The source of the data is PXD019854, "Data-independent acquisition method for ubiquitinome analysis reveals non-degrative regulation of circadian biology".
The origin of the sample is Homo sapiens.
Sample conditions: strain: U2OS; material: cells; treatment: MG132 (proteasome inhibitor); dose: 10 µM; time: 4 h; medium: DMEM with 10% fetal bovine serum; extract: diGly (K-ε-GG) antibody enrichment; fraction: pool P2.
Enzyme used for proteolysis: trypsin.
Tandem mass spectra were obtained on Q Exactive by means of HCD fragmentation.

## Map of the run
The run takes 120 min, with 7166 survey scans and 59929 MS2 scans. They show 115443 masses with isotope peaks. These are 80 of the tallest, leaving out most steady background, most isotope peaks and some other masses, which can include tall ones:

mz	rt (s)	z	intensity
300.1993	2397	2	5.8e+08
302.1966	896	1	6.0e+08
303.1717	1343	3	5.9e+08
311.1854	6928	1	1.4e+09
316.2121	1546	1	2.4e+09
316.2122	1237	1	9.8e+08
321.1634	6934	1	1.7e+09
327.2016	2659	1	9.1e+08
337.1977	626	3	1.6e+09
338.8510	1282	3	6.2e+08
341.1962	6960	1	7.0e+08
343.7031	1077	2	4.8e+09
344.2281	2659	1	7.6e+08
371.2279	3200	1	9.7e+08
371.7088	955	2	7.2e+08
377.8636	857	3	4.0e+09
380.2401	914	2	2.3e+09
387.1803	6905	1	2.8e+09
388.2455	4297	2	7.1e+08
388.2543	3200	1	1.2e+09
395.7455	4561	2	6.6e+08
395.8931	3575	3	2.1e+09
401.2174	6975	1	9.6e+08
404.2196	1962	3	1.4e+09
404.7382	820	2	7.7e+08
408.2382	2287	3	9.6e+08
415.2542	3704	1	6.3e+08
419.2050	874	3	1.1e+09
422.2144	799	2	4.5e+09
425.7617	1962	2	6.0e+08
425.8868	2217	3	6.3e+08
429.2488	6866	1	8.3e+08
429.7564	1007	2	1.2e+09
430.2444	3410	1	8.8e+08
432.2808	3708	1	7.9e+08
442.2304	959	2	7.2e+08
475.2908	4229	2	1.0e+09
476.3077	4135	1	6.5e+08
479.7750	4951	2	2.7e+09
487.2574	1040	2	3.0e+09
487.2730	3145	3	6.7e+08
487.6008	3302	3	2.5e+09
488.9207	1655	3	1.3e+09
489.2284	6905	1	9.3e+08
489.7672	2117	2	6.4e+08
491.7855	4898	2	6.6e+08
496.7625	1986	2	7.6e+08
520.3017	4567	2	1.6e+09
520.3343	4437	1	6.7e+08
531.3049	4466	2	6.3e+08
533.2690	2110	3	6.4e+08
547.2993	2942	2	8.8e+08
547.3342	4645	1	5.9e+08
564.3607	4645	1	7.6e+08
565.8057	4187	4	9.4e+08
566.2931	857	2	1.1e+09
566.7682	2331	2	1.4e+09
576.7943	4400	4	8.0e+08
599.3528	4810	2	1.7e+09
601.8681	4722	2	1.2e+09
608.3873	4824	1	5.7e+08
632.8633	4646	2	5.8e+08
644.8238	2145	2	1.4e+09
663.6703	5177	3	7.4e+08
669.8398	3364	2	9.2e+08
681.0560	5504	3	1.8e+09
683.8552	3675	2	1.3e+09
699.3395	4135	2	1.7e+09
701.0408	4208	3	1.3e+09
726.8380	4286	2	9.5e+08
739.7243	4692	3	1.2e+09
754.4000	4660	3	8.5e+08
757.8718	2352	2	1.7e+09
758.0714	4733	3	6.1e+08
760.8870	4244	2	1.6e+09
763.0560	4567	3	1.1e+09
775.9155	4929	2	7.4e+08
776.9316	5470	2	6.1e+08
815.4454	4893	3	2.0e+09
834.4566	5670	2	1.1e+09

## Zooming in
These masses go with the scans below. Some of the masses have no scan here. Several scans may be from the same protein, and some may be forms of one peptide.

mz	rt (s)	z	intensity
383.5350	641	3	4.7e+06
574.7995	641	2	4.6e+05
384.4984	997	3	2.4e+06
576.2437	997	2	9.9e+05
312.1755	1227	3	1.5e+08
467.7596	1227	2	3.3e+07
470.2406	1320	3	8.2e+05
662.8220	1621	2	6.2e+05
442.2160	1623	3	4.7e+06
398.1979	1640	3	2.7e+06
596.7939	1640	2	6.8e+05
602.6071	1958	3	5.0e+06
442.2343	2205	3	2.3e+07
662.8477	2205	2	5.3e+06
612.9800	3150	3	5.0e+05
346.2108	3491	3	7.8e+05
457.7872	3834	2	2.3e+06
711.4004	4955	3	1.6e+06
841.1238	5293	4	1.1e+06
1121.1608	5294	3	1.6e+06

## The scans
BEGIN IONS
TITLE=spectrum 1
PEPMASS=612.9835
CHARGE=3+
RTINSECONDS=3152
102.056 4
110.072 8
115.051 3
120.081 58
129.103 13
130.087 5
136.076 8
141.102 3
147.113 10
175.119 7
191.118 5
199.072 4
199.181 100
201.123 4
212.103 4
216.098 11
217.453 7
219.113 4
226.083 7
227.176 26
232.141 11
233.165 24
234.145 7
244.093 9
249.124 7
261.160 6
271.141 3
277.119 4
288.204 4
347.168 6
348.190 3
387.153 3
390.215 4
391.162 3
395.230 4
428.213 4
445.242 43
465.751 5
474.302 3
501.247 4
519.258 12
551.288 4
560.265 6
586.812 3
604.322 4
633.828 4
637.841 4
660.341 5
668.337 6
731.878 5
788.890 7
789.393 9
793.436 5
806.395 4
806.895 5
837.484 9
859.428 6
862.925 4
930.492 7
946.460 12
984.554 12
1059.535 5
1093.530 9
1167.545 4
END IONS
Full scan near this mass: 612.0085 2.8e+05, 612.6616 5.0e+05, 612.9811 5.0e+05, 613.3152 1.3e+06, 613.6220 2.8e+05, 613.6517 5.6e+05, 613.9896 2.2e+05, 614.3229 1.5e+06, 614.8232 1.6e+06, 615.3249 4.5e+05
Explained peaks: 175.119 (y1 +R) | 793.436 (y5) | 930.492 (y6 +H) | 465.751 (y6^2) | 1059.535 (y7 +E) | 586.812 (y8^2 +L) | 788.890 (y12^2) | 261.160 (b2 +LF) | 233.165 (a2) | 348.190 (a3) | 102.056 (E immonium) | 110.072 (H immonium) | 120.081 (F immonium) | 789.393 (y12^2 M+1)
Putative peptide: LFDSTTLEHQK[GG]TFR, highly likely, 90%

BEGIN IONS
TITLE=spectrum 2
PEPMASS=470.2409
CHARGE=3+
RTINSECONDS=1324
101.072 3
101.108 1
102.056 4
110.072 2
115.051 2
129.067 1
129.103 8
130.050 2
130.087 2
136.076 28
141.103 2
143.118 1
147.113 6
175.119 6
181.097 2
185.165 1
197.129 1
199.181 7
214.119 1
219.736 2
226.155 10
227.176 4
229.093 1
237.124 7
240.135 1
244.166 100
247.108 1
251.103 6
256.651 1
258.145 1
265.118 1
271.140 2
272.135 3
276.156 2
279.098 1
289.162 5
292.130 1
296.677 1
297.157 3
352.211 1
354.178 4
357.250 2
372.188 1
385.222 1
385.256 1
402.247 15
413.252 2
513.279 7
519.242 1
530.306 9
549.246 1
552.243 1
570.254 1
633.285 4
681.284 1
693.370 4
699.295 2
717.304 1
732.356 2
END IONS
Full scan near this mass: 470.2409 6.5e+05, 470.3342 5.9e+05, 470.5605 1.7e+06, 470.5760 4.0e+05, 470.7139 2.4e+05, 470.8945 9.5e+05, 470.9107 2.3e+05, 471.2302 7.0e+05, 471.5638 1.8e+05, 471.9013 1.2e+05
Explained peaks: 147.113 (y1 +K) | 276.156 (y2 +E) | 519.242 (y4 +NE) | 633.285 (y5 +N) | 732.356 (y6 +V) | 265.118 (b2 +TY) | 129.103 (y1-H2O) | 130.087 (y1-NH3) | 258.145 (y2-H2O) | 247.108 (b2-H2O) | 237.124 (a2) | 101.108 (K immonium) | 102.056 (E immonium) | 136.076 (Y immonium)
Putative peptide: TYK[GG]GIVNNEEK, highly likely, 95%

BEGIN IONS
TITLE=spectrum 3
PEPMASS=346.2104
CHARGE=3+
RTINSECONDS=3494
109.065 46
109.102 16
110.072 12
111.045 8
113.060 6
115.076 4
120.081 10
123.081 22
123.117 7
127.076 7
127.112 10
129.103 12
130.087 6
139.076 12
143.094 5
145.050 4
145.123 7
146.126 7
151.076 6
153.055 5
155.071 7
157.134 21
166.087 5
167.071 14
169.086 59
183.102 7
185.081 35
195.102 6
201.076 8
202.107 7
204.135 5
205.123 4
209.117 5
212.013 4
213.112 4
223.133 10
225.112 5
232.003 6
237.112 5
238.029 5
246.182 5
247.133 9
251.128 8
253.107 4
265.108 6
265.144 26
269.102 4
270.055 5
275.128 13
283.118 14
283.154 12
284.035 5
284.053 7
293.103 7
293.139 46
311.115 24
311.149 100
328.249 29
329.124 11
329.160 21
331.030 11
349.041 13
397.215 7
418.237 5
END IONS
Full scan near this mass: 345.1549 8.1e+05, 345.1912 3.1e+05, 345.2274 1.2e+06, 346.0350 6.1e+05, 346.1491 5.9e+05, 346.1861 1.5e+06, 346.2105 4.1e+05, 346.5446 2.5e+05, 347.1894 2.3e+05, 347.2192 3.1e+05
Explained peaks: nothing assigned
Putative peptide: no peptide assigned

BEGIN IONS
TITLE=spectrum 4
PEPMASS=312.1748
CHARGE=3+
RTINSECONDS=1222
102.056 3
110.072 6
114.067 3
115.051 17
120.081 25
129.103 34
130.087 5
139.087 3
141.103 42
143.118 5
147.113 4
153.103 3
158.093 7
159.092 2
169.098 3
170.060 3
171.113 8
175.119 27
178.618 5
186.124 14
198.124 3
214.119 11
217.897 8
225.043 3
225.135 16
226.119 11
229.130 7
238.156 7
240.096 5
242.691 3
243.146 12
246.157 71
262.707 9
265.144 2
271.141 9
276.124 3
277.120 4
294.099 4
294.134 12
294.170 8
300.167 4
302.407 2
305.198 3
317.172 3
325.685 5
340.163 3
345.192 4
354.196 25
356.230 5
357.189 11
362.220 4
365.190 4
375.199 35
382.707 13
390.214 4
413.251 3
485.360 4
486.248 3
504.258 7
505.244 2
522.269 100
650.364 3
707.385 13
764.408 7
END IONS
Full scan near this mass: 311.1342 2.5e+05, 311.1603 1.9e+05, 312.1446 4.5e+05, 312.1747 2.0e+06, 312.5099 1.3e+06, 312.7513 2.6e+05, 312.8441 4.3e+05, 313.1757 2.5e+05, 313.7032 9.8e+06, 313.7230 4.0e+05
Explained peaks: 175.119 (y1 +R) | 246.157 (y2 +A) | 375.199 (y3 +E) | 522.269 (y4 +F) | 764.408 (y5 +K[GG]) | 382.707 (y5^2) | 171.113 (b2 +IG) | 413.251 (b3 +K[GG]) | 158.093 (y1-NH3) | 229.130 (y2-NH3) | 357.189 (y3-H2O) | 504.258 (y4-H2O) | 505.244 (y4-NH3) | 153.103 (b2-H2O) | 198.124 (b3-H2O^2) | 143.118 (a2) | 277.120 (int. FE) | 300.167 (int. GK[GG]) | 362.220 (int. K[GG]F-CO) | 390.214 (int. K[GG]F) | 102.056 (E immonium) | 120.081 (F immonium)
Putative peptide: IGK[GG]FEAR, almost certain, 99%

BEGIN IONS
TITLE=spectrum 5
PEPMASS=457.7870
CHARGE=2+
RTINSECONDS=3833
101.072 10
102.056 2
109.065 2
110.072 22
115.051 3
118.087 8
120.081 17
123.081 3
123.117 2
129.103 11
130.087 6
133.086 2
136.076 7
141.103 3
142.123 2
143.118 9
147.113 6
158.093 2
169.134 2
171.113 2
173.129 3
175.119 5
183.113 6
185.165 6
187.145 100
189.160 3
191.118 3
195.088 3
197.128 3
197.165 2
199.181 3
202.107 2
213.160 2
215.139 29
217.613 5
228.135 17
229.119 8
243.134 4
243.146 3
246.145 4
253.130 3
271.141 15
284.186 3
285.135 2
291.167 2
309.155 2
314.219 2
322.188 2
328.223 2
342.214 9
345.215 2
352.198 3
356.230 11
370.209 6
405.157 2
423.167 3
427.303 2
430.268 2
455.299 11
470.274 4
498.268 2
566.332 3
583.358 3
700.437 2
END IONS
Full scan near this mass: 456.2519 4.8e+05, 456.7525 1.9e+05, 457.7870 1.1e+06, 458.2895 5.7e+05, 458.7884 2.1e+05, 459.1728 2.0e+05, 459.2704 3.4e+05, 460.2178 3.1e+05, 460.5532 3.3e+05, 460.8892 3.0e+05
Explained peaks: 118.087 (y1 +V) | 246.145 (y2 +Q) | 345.215 (y3 +V) | 700.437 (y5 +LK[GG]) | 215.139 (b2 +TL) | 328.223 (b3 +L) | 228.135 (y2-H2O) | 229.119 (y2-NH3) | 197.128 (b2-H2O) | 187.145 (a2) | 455.299 (int. LK[GG]V) | 470.274 (int. K[GG]VQ) | 583.358 (int. LK[GG]VQ) | 101.072 (Q immonium)
Putative peptide: TLLK[GG]VQV, almost certain, 99%

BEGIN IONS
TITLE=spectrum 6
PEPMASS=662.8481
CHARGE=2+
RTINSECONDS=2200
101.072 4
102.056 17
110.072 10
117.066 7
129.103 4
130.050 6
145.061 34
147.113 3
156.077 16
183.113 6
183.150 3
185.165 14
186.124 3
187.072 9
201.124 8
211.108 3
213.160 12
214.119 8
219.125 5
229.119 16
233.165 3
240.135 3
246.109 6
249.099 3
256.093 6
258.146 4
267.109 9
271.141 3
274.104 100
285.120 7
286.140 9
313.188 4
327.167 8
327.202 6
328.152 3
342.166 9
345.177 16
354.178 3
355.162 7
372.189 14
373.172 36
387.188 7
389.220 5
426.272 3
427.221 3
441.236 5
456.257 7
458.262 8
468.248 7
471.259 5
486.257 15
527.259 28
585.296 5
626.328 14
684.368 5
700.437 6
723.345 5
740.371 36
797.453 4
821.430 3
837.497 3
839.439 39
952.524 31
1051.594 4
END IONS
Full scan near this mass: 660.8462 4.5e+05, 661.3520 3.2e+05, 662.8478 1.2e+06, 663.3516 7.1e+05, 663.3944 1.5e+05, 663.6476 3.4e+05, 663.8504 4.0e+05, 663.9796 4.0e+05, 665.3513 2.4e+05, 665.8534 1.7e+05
Explained peaks: 156.077 (y1 +H) | 285.120 (y2 +E) | 527.259 (y3 +K[GG]) | 626.328 (y4 +V) | 740.371 (y5 +N) | 839.439 (y6 +V) | 952.524 (y7 +L) | 1051.594 (y8 +V) | 145.061 (b2 +SG) | 274.104 (b3 +E) | 373.172 (b4 +V) | 486.257 (b5 +L) | 267.109 (y2-H2O) | 723.345 (y5-NH3) | 821.430 (y6-H2O) | 256.093 (b3-H2O) | 355.162 (b4-H2O) | 468.248 (b5-H2O) | 117.066 (a2) | 246.109 (a3) | 345.177 (a4) | 458.262 (a5) | 185.165 (int. VL-CO) | 186.124 (int. VN-CO) | 187.072 (int. GE) | 201.124 (int. EV-CO) | 211.108 (int. EV-H2O) | 213.160 (int. VL) | 214.119 (int. VN) | 229.119 (int. EV) | 286.140 (int. GEV) | 313.188 (int. VNV) | 327.202 (int. LVN) | 354.178 (int. K[GG]E-H2O) | 372.189 (int. K[GG]E) | 426.272 (int. VLVN) | 456.257 (int. NVK[GG]) | 471.259 (int. VK[GG]E) | 585.296 (int. NVK[GG]E) | 102.056 (E immonium) | 110.072 (H immonium)
Putative peptide: SGEVLVNVK[GG]EH, almost certain, 99%

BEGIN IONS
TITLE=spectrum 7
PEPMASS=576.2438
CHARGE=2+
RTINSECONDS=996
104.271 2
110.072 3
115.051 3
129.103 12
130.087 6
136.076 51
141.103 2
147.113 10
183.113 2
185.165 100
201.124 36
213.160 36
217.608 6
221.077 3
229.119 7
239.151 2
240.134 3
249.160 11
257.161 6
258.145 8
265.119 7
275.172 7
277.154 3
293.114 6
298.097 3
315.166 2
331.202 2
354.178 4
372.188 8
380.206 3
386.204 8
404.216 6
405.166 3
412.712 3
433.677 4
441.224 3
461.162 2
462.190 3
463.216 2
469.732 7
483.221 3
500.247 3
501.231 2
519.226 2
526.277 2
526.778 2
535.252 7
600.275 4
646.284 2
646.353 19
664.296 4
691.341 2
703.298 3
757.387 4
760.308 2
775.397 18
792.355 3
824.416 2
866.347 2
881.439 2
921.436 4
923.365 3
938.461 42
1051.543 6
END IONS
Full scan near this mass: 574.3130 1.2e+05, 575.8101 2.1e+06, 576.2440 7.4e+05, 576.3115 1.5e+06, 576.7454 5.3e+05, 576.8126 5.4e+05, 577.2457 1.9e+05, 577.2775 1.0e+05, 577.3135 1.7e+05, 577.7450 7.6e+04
Explained peaks: 221.077 (y2 +SD) | 463.216 (y3 +K[GG]) | 600.275 (y4 +H) | 760.308 (y5 +C[Carbamidomethyl]) | 923.365 (y6 +Y) | 462.190 (y6^2) | 229.119 (b2 +DL) | 201.124 (a2) | 461.162 (int. YC[Carbamidomethyl]H) | 703.298 (int. YC[Carbamidomethyl]HK[GG]) | 110.072 (H immonium) | 136.076 (Y immonium)
Putative peptide: DLYC[Carbamidomethyl]HK[GG]SD, almost certain, 99%

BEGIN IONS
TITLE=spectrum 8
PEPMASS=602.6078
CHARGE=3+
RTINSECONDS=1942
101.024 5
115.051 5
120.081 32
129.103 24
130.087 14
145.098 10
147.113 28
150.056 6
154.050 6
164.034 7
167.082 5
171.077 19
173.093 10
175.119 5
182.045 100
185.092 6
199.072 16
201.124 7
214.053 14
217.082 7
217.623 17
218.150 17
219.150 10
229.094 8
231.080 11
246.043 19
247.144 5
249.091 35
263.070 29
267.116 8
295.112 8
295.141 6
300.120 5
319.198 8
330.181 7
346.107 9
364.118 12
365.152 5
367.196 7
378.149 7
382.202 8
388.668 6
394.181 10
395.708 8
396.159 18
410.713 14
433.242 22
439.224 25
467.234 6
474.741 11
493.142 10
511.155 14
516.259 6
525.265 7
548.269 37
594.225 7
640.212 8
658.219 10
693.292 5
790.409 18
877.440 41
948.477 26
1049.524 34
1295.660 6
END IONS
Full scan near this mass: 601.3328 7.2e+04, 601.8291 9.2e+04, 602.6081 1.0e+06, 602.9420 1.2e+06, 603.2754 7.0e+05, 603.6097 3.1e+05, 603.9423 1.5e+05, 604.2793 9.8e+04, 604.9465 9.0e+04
Explained peaks: 147.113 (y1 +K) | 218.150 (y2 +A) | 319.198 (y3 +T) | 433.242 (y4 +N) | 548.269 (y5 +D) | 790.409 (y6 +K[GG]) | 395.708 (y6^2) | 877.440 (y7 +S) | 439.224 (y7^2) | 948.477 (y8 +A) | 474.741 (y8^2) | 1049.524 (y9 +T) | 525.265 (y9^2) | 1295.660 (y11 +FV) | 263.070 (b2 +DM[Oxidation]) | 364.118 (b3 +T) | 511.155 (b4 +M[Oxidation]) | 658.219 (b5 +F) | 129.103 (y1-H2O) | 130.087 (y1-NH3) | 201.124 (y2-NH3) | 516.259 (y9-H2O^2) | 199.072 (b2-CH4SO) | 300.120 (b3-CH4SO) | 346.107 (b3-H2O) | 493.142 (b4-H2O) | 594.225 (b5-CH4SO) | 640.212 (b5-H2O) | 693.292 (b6-CH4SO) | 145.098 (int. TA-CO) | 173.093 (int. TA) | 219.150 (int. FV-CO) | 231.080 (int. M[Oxidation]T-H2O) | 247.144 (int. FV) | 249.091 (int. M[Oxidation]T) | 267.116 (int. M[Oxidation]F-CO) | 295.112 (int. M[Oxidation]F) | 378.149 (int. TM[Oxidation]F-H2O) | 394.181 (int. M[Oxidation]FV) | 396.159 (int. TM[Oxidation]F) | 120.081 (F immonium)
Putative peptide: DM[Oxidation]TM[Oxidation]FVTASK[GG]DNTAK, almost certain, 99%

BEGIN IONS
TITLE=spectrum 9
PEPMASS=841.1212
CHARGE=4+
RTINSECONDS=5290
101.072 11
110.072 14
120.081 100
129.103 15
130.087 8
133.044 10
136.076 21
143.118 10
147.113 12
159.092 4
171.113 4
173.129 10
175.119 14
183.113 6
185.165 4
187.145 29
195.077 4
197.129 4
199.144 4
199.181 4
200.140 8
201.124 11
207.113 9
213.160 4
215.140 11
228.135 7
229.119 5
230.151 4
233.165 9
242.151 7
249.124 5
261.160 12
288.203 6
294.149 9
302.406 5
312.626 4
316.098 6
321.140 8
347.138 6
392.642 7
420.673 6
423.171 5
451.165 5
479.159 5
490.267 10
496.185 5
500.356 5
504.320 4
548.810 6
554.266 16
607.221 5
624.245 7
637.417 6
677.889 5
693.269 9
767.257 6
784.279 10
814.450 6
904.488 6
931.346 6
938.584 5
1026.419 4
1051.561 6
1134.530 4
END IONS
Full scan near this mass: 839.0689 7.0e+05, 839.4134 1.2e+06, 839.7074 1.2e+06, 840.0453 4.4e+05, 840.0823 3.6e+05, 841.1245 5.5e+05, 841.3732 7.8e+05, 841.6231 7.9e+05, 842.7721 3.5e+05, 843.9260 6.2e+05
Explained peaks: 147.113 (y1 +K) | 294.149 (y2 +M[Oxidation]) | 554.266 (y4 +PY) | 1026.419 (y8) | 496.185 (b4) | 624.245 (b5 +Q) | 784.279 (b6 +C[Carbamidomethyl]) | 931.346 (b7 +F) | 129.103 (y1-H2O) | 130.087 (y1-NH3) | 230.151 (y2-CH4SO) | 490.267 (y4-CH4SO) | 316.098 (b3-NH3) | 479.159 (b4-NH3) | 607.221 (b5-NH3) | 767.257 (b6-NH3) | 101.072 (a1) | 120.081 (F immonium) | 133.044 (C(cam) immonium) | 136.076 (Y immonium)
Putative peptide: QM[Oxidation]GYQC[Carbamidomethyl]FVSFFDLRDPSQIDNNEPYM[Oxidation]K, highly likely, 90%

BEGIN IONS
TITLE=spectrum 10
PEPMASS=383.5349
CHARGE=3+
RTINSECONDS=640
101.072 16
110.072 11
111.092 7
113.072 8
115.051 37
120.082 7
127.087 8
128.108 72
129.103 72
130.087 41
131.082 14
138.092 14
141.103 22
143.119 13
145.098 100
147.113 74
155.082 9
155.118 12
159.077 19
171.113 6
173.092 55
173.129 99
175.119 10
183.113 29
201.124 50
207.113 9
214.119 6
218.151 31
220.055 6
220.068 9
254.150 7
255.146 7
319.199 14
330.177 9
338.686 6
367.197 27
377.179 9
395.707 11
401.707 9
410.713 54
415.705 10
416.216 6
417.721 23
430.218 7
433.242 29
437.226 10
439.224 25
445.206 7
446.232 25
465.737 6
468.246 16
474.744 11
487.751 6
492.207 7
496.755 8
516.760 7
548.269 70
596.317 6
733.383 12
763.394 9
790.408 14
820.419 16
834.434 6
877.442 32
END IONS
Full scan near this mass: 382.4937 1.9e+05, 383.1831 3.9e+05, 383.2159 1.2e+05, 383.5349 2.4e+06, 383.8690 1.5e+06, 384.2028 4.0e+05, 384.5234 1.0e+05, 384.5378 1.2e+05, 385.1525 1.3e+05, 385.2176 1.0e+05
Against scan 8, the neutral mass is about 657.22 Da lighter. The peaks in common include scan 8's y3, y4, y5, y6, y6^2, y7, y7^2 and y8^2.
Explained peaks: 147.113 (y1 +K) | 218.151 (y2 +A) | 319.199 (y3 +T) | 433.242 (y4 +N) | 548.269 (y5 +D) | 790.408 (y6 +K[GG]) | 395.707 (y6^2) | 877.442 (y7 +S) | 439.224 (y7^2) | 474.744 (y8^2 +A) | 201.124 (b2 +VT) | 415.705 (b7^2) | 129.103 (y1-H2O) | 130.087 (y1-NH3) | 416.216 (y4-NH3) | 430.218 (y7-H2O^2) | 465.737 (y8-H2O^2) | 183.113 (b2-H2O) | 254.150 (b3-H2O) | 173.129 (a2) | 131.082 (int. AS-CO) | 145.098 (int. TA-CO) | 155.082 (int. TA-H2O) | 159.077 (int. AS) | 173.092 (int. TA) | 330.177 (int. SK[GG]) | 445.206 (int. SK[GG]D)
Putative peptide: VTASK[GG]DNTAK, almost certain, 99%

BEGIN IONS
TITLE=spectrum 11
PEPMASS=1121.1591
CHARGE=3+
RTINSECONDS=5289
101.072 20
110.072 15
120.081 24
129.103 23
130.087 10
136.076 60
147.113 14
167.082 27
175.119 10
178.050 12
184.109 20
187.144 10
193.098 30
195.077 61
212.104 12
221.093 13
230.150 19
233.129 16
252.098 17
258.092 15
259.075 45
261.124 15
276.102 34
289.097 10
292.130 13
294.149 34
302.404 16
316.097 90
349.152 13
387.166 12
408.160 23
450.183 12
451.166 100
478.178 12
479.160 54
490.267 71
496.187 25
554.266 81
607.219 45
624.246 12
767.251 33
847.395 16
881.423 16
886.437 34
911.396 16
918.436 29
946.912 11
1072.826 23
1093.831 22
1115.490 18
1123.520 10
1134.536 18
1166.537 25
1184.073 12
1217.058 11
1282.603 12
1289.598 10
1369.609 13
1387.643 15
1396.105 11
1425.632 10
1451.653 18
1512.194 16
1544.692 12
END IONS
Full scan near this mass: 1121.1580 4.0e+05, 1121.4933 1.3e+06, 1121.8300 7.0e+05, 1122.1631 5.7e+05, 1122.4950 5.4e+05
The same neutral mass as scan 9, at another charge and at about the same time. The peaks in common include scan 9's b4, b5, y1, y2 and y4.
Explained peaks: 147.113 (y1 +K) | 294.149 (y2 +M[Oxidation]) | 554.266 (y4 +PY) | 911.396 (y7 +NNE) | 1451.653 (y12) | 918.436 (y15^2 +LRD) | 1166.537 (y19^2) | 1289.598 (y21^2 +FV) | 1369.609 (y22^2 +C[Carbamidomethyl]) | 276.102 (b2 +QM[Oxidation]) | 496.187 (b4 +GY) | 624.246 (b5 +Q) | 129.103 (y1-H2O) | 130.087 (y1-NH3) | 230.150 (y2-CH4SO) | 490.267 (y4-CH4SO) | 847.395 (y7-CH4SO) | 886.437 (y15-CH4SO^2) | 1134.536 (y19-CH4SO^2) | 212.104 (b2-CH4SO) | 258.092 (b2-H2O) | 259.075 (b2-NH3) | 316.097 (b3-NH3) | 478.178 (b4-H2O) | 479.160 (b4-NH3) | 607.219 (b5-NH3) | 767.251 (b6-NH3) | 946.912 (b15-H2O^2) | 1396.105 (b23-NH3^2) | 101.072 (a1) | 1115.490 (prec-NH3^3) | 193.098 (int. GY-CO) | 221.093 (int. GY) | 233.129 (int. PY-CO) | 261.124 (int. PY) | 289.097 (int. QC[Carbamidomethyl]) | 292.130 (int. YQ) | 349.152 (int. GYQ) | 408.160 (int. PYM[Oxidation]) | 120.081 (F immonium) | 136.076 (Y immonium)
Putative peptide: QM[Oxidation]GYQC[Carbamidomethyl]FVSFFDLRDPSQIDNNEPYM[Oxidation]K, highly likely, 90%

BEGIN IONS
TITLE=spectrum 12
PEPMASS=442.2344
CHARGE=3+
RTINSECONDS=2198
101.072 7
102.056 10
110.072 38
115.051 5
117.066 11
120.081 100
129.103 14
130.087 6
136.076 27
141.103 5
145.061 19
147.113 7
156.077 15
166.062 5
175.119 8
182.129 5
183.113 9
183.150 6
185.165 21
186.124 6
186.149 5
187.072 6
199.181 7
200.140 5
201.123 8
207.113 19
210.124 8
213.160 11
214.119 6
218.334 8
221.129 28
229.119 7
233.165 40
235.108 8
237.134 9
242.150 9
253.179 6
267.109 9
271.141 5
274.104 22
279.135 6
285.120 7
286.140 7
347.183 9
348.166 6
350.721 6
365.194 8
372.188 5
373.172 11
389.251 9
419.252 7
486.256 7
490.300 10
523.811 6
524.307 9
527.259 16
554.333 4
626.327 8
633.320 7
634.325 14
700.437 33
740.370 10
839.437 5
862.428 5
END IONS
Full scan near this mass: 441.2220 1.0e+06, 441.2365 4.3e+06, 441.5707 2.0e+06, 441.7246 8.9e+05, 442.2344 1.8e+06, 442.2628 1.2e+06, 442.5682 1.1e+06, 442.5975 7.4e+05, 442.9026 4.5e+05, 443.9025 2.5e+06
Same neutral mass as scan 6, in a different charge state and at about the same time. The peaks in common include scan 6's b4, b5, y1, y2, y3, y4, y5 and y6.
Explained peaks: 156.077 (y1 +H) | 285.120 (y2 +E) | 527.259 (y3 +K[GG]) | 626.327 (y4 +V) | 740.370 (y5 +N) | 839.437 (y6 +V) | 145.061 (b2 +SG) | 274.104 (b3 +E) | 373.172 (b4 +V) | 486.256 (b5 +L) | 267.109 (y2-H2O) | 117.066 (a2) | 286.140 (int. GEV) | 102.056 (E immonium) | 110.072 (H immonium)
Putative peptide: SGEVLVNVK[GG]EH, almost certain, 99%

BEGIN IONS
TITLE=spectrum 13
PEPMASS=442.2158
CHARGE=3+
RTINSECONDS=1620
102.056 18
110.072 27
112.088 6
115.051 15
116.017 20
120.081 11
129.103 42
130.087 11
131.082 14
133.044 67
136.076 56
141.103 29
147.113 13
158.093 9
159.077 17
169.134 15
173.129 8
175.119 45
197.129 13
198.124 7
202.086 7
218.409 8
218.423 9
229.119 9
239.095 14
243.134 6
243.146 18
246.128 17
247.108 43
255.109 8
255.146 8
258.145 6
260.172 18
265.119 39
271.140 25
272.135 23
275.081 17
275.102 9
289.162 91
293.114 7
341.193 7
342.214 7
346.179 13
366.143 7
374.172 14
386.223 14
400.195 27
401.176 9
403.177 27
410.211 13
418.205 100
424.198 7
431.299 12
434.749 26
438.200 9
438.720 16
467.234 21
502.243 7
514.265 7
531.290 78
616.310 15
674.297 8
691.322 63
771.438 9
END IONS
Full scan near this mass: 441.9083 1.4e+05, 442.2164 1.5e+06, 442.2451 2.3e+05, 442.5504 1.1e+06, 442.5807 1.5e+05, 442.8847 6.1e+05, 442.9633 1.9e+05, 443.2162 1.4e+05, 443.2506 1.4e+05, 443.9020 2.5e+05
Explained peaks: 175.119 (y1 +R) | 289.162 (y2 +N) | 418.205 (y3 +E) | 531.290 (y4 +L) | 691.322 (y5 +C[Carbamidomethyl]) | 467.234 (y6^2 +K[GG]) | 293.114 (b2 +EY) | 158.093 (y1-NH3) | 272.135 (y2-NH3) | 400.195 (y3-H2O) | 401.176 (y3-NH3) | 514.265 (y4-NH3) | 674.297 (y5-NH3) | 275.102 (b2-H2O) | 374.172 (b3-H2O) | 616.310 (b4-H2O) | 102.056 (a1) | 265.119 (a2) | 243.134 (int. LE) | 342.214 (int. VK[GG]) | 403.177 (int. K[GG]C[Carbamidomethyl]) | 502.243 (int. VK[GG]C[Carbamidomethyl]) | 112.088 (R-NH3 immonium) | 133.044 (C(cam) immonium) | 136.076 (Y immonium)
Putative peptide: EYVK[GG]C[Carbamidomethyl]LENR, almost certain, 99%

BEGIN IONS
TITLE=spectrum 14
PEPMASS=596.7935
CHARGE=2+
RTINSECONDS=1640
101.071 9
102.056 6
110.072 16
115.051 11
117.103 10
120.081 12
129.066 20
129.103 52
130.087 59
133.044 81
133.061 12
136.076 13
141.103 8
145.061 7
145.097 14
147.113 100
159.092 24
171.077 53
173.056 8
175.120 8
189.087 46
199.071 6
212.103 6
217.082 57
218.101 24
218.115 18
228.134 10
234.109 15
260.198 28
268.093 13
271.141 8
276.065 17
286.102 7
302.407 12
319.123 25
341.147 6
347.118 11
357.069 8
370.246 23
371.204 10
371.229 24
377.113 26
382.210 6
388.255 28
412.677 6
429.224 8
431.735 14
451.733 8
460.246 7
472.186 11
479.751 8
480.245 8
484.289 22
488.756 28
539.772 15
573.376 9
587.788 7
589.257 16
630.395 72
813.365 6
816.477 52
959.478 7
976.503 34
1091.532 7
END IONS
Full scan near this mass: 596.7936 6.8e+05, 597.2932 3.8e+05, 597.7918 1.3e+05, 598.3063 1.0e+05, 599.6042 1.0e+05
Explained peaks: 147.113 (y1 +K) | 260.198 (y2 +I) | 388.255 (y3 +Q) | 630.395 (y4 +K[GG]) | 816.477 (y5 +W) | 976.503 (y6 +C[Carbamidomethyl]) | 488.756 (y6^2) | 1091.532 (y7 +D) | 217.082 (b2 +TD) | 377.113 (b3 +C[Carbamidomethyl]) | 129.103 (y1-H2O) | 130.087 (y1-NH3) | 370.246 (y3-H2O) | 371.229 (y3-NH3) | 959.478 (y6-NH3) | 480.245 (y6-NH3^2) | 199.071 (b2-H2O) | 189.087 (a2) | 587.788 (prec-H2O^2) | 276.065 (int. DC[Carbamidomethyl]) | 319.123 (int. C[Carbamidomethyl]W-CO) | 347.118 (int. C[Carbamidomethyl]W) | 371.204 (int. K[GG]Q) | 429.224 (int. WK[GG]) | 484.289 (int. K[GG]QI) | 589.257 (int. C[Carbamidomethyl]WK[GG]) | 101.071 (Q immonium) | 133.044 (C(cam) immonium) | 159.092 (W immonium)
Putative peptide: TDC[Carbamidomethyl]WK[GG]QIK, almost certain, 99%

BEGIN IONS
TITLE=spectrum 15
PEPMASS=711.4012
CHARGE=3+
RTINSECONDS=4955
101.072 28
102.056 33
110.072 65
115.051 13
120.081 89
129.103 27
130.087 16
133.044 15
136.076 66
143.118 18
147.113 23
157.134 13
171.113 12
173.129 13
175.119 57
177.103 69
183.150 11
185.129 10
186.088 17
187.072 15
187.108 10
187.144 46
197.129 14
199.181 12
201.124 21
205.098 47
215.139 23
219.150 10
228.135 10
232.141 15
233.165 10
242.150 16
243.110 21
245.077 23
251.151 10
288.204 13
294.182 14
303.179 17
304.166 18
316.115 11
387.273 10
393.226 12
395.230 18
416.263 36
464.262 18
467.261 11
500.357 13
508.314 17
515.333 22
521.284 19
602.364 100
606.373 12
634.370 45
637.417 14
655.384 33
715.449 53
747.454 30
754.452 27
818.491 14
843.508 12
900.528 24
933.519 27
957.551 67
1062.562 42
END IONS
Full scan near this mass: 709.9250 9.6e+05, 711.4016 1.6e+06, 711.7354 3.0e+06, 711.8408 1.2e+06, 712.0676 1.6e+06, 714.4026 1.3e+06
Explained peaks: 175.119 (y1 +R) | 303.179 (y2 +Q) | 416.263 (y3 +L) | 515.333 (y4 +V) | 602.364 (y5 +S) | 715.449 (y6 +I) | 843.508 (y7 +Q) | 900.528 (y8 +G) | 957.551 (y9 +G) | 393.226 (b4) | 464.262 (b5 +A) | 521.284 (b6 +G) | 634.370 (b7 +I) | 747.454 (b8 +I) | 818.491 (b9 +A) | 933.519 (b10 +D) | 467.261 (b10^2) | 1062.562 (b11 +E) | 606.373 (a7) | 115.051 (int. GG) | 143.118 (int. GI-CO) | 157.134 (int. AI-CO) | 171.113 (int. GI) | 173.129 (int. IS-CO) | 185.129 (int. AI) | 186.088 (int. GQ) | 187.072 (int. AD) | 187.108 (int. SV) | 201.124 (int. IS) | 228.135 (int. LGG) | 242.150 (int. QI) | 243.110 (int. GGQ) | 245.077 (int. DE) | 251.151 (int. IH) | 316.115 (int. ADE) | 101.072 (Q immonium) | 102.056 (E immonium) | 110.072 (H immonium)
Putative peptide: AAIHAGIIADELGGQISVLQR, almost certain, 99%

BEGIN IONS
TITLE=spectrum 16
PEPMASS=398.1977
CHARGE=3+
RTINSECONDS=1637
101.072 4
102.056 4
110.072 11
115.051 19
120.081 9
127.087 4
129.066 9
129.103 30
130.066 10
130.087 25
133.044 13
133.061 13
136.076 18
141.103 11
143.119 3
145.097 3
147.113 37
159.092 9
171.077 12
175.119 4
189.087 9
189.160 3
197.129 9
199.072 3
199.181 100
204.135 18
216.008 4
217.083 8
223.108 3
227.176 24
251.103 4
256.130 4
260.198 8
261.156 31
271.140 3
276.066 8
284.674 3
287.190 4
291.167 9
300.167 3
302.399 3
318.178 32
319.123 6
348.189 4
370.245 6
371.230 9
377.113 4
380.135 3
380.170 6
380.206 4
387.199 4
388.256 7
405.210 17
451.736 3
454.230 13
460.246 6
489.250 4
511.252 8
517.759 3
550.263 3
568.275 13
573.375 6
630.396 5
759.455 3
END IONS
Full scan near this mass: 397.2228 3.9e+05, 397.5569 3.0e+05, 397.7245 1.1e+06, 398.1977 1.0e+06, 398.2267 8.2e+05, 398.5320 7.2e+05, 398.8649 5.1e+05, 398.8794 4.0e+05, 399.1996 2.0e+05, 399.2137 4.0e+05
The same neutral mass as scan 14, at another charge and at about the same time. The peaks in common include scan 14's b2, b3, y1, y2, y3 and y4.
Explained peaks: 147.113 (y1 +K) | 260.198 (y2 +I) | 388.256 (y3 +Q) | 630.396 (y4 +K[GG]) | 217.083 (b2 +TD) | 377.113 (b3 +C[Carbamidomethyl]) | 129.103 (y1-H2O) | 130.087 (y1-NH3) | 370.245 (y3-H2O) | 371.230 (y3-NH3) | 199.072 (b2-H2O) | 189.087 (a2) | 101.072 (Q immonium) | 133.044 (C(cam) immonium) | 159.092 (W immonium)
Putative peptide: TDC[Carbamidomethyl]WK[GG]QIK, almost certain, 99%

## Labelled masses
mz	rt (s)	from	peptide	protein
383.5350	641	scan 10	VTASK[GG]DNTAK	EIF3I
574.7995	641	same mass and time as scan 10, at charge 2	VTASK[GG]DNTAK	EIF3I
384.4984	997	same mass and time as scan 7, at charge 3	DLYC[Carbamidomethyl]HK[GG]SD	CREB1
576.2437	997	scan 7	DLYC[Carbamidomethyl]HK[GG]SD	CREB1
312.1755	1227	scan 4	IGK[GG]FEAR	EIF3I
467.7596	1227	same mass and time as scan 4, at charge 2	IGK[GG]FEAR	EIF3I
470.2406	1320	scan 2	TYK[GG]GIVNNEEK	DCBLD1
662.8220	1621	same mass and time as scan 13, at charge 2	EYVK[GG]C[Carbamidomethyl]LENR	CREB1 (or a close relative)
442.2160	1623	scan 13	EYVK[GG]C[Carbamidomethyl]LENR	CREB1 (or a close relative)
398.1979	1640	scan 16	TDC[Carbamidomethyl]WK[GG]QIK	DCBLD1
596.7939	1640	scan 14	TDC[Carbamidomethyl]WK[GG]QIK	DCBLD1
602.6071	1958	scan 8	DM[Oxidation]TM[Oxidation]FVTASK[GG]DNTAK	EIF3I
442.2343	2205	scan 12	SGEVLVNVK[GG]EH	EIF3I
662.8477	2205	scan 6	SGEVLVNVK[GG]EH	EIF3I
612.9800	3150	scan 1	LFDSTTLEHQK[GG]TFR	EIF3I
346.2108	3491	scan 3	unassigned	-
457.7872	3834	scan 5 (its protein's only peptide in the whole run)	TLLK[GG]VQV	PNRC2 (rests on one peptide)
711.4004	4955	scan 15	AAIHAGIIADELGGQISVLQR	DCBLD1
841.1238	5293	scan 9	QM[Oxidation]GYQC[Carbamidomethyl]FVSFFDLRDPSQIDNNEPYM[Oxidation]K	EIF3I
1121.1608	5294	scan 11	QM[Oxidation]GYQC[Carbamidomethyl]FVSFFDLRDPSQIDNNEPYM[Oxidation]K	EIF3I

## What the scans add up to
- Scans 1, 4, 6, 8, 9, 10, 11 and 12: 6 peptides of Eukaryotic translation initiation factor 3 subunit I (EIF3I, Q13347). These scans cover residues 115-141, 177-187, 199-227 and 262-268 of its 325 residues.
- Scans 2, 14, 15 and 16: 3 peptides of Discoidin, CUB and LCCL domain-containing protein 1 (DCBLD1, Q8N8Z6). These scans cover residues 202-222, 357-367 and 498-505 of its 715 residues.
- Scans 7 and 13: 2 peptides of Cyclic AMP-responsive element-binding protein 1 (CREB1, P16220). These scans cover residues 292-300 and 320-327 of its 327 residues. 1 of the peptides could also come from a close relative.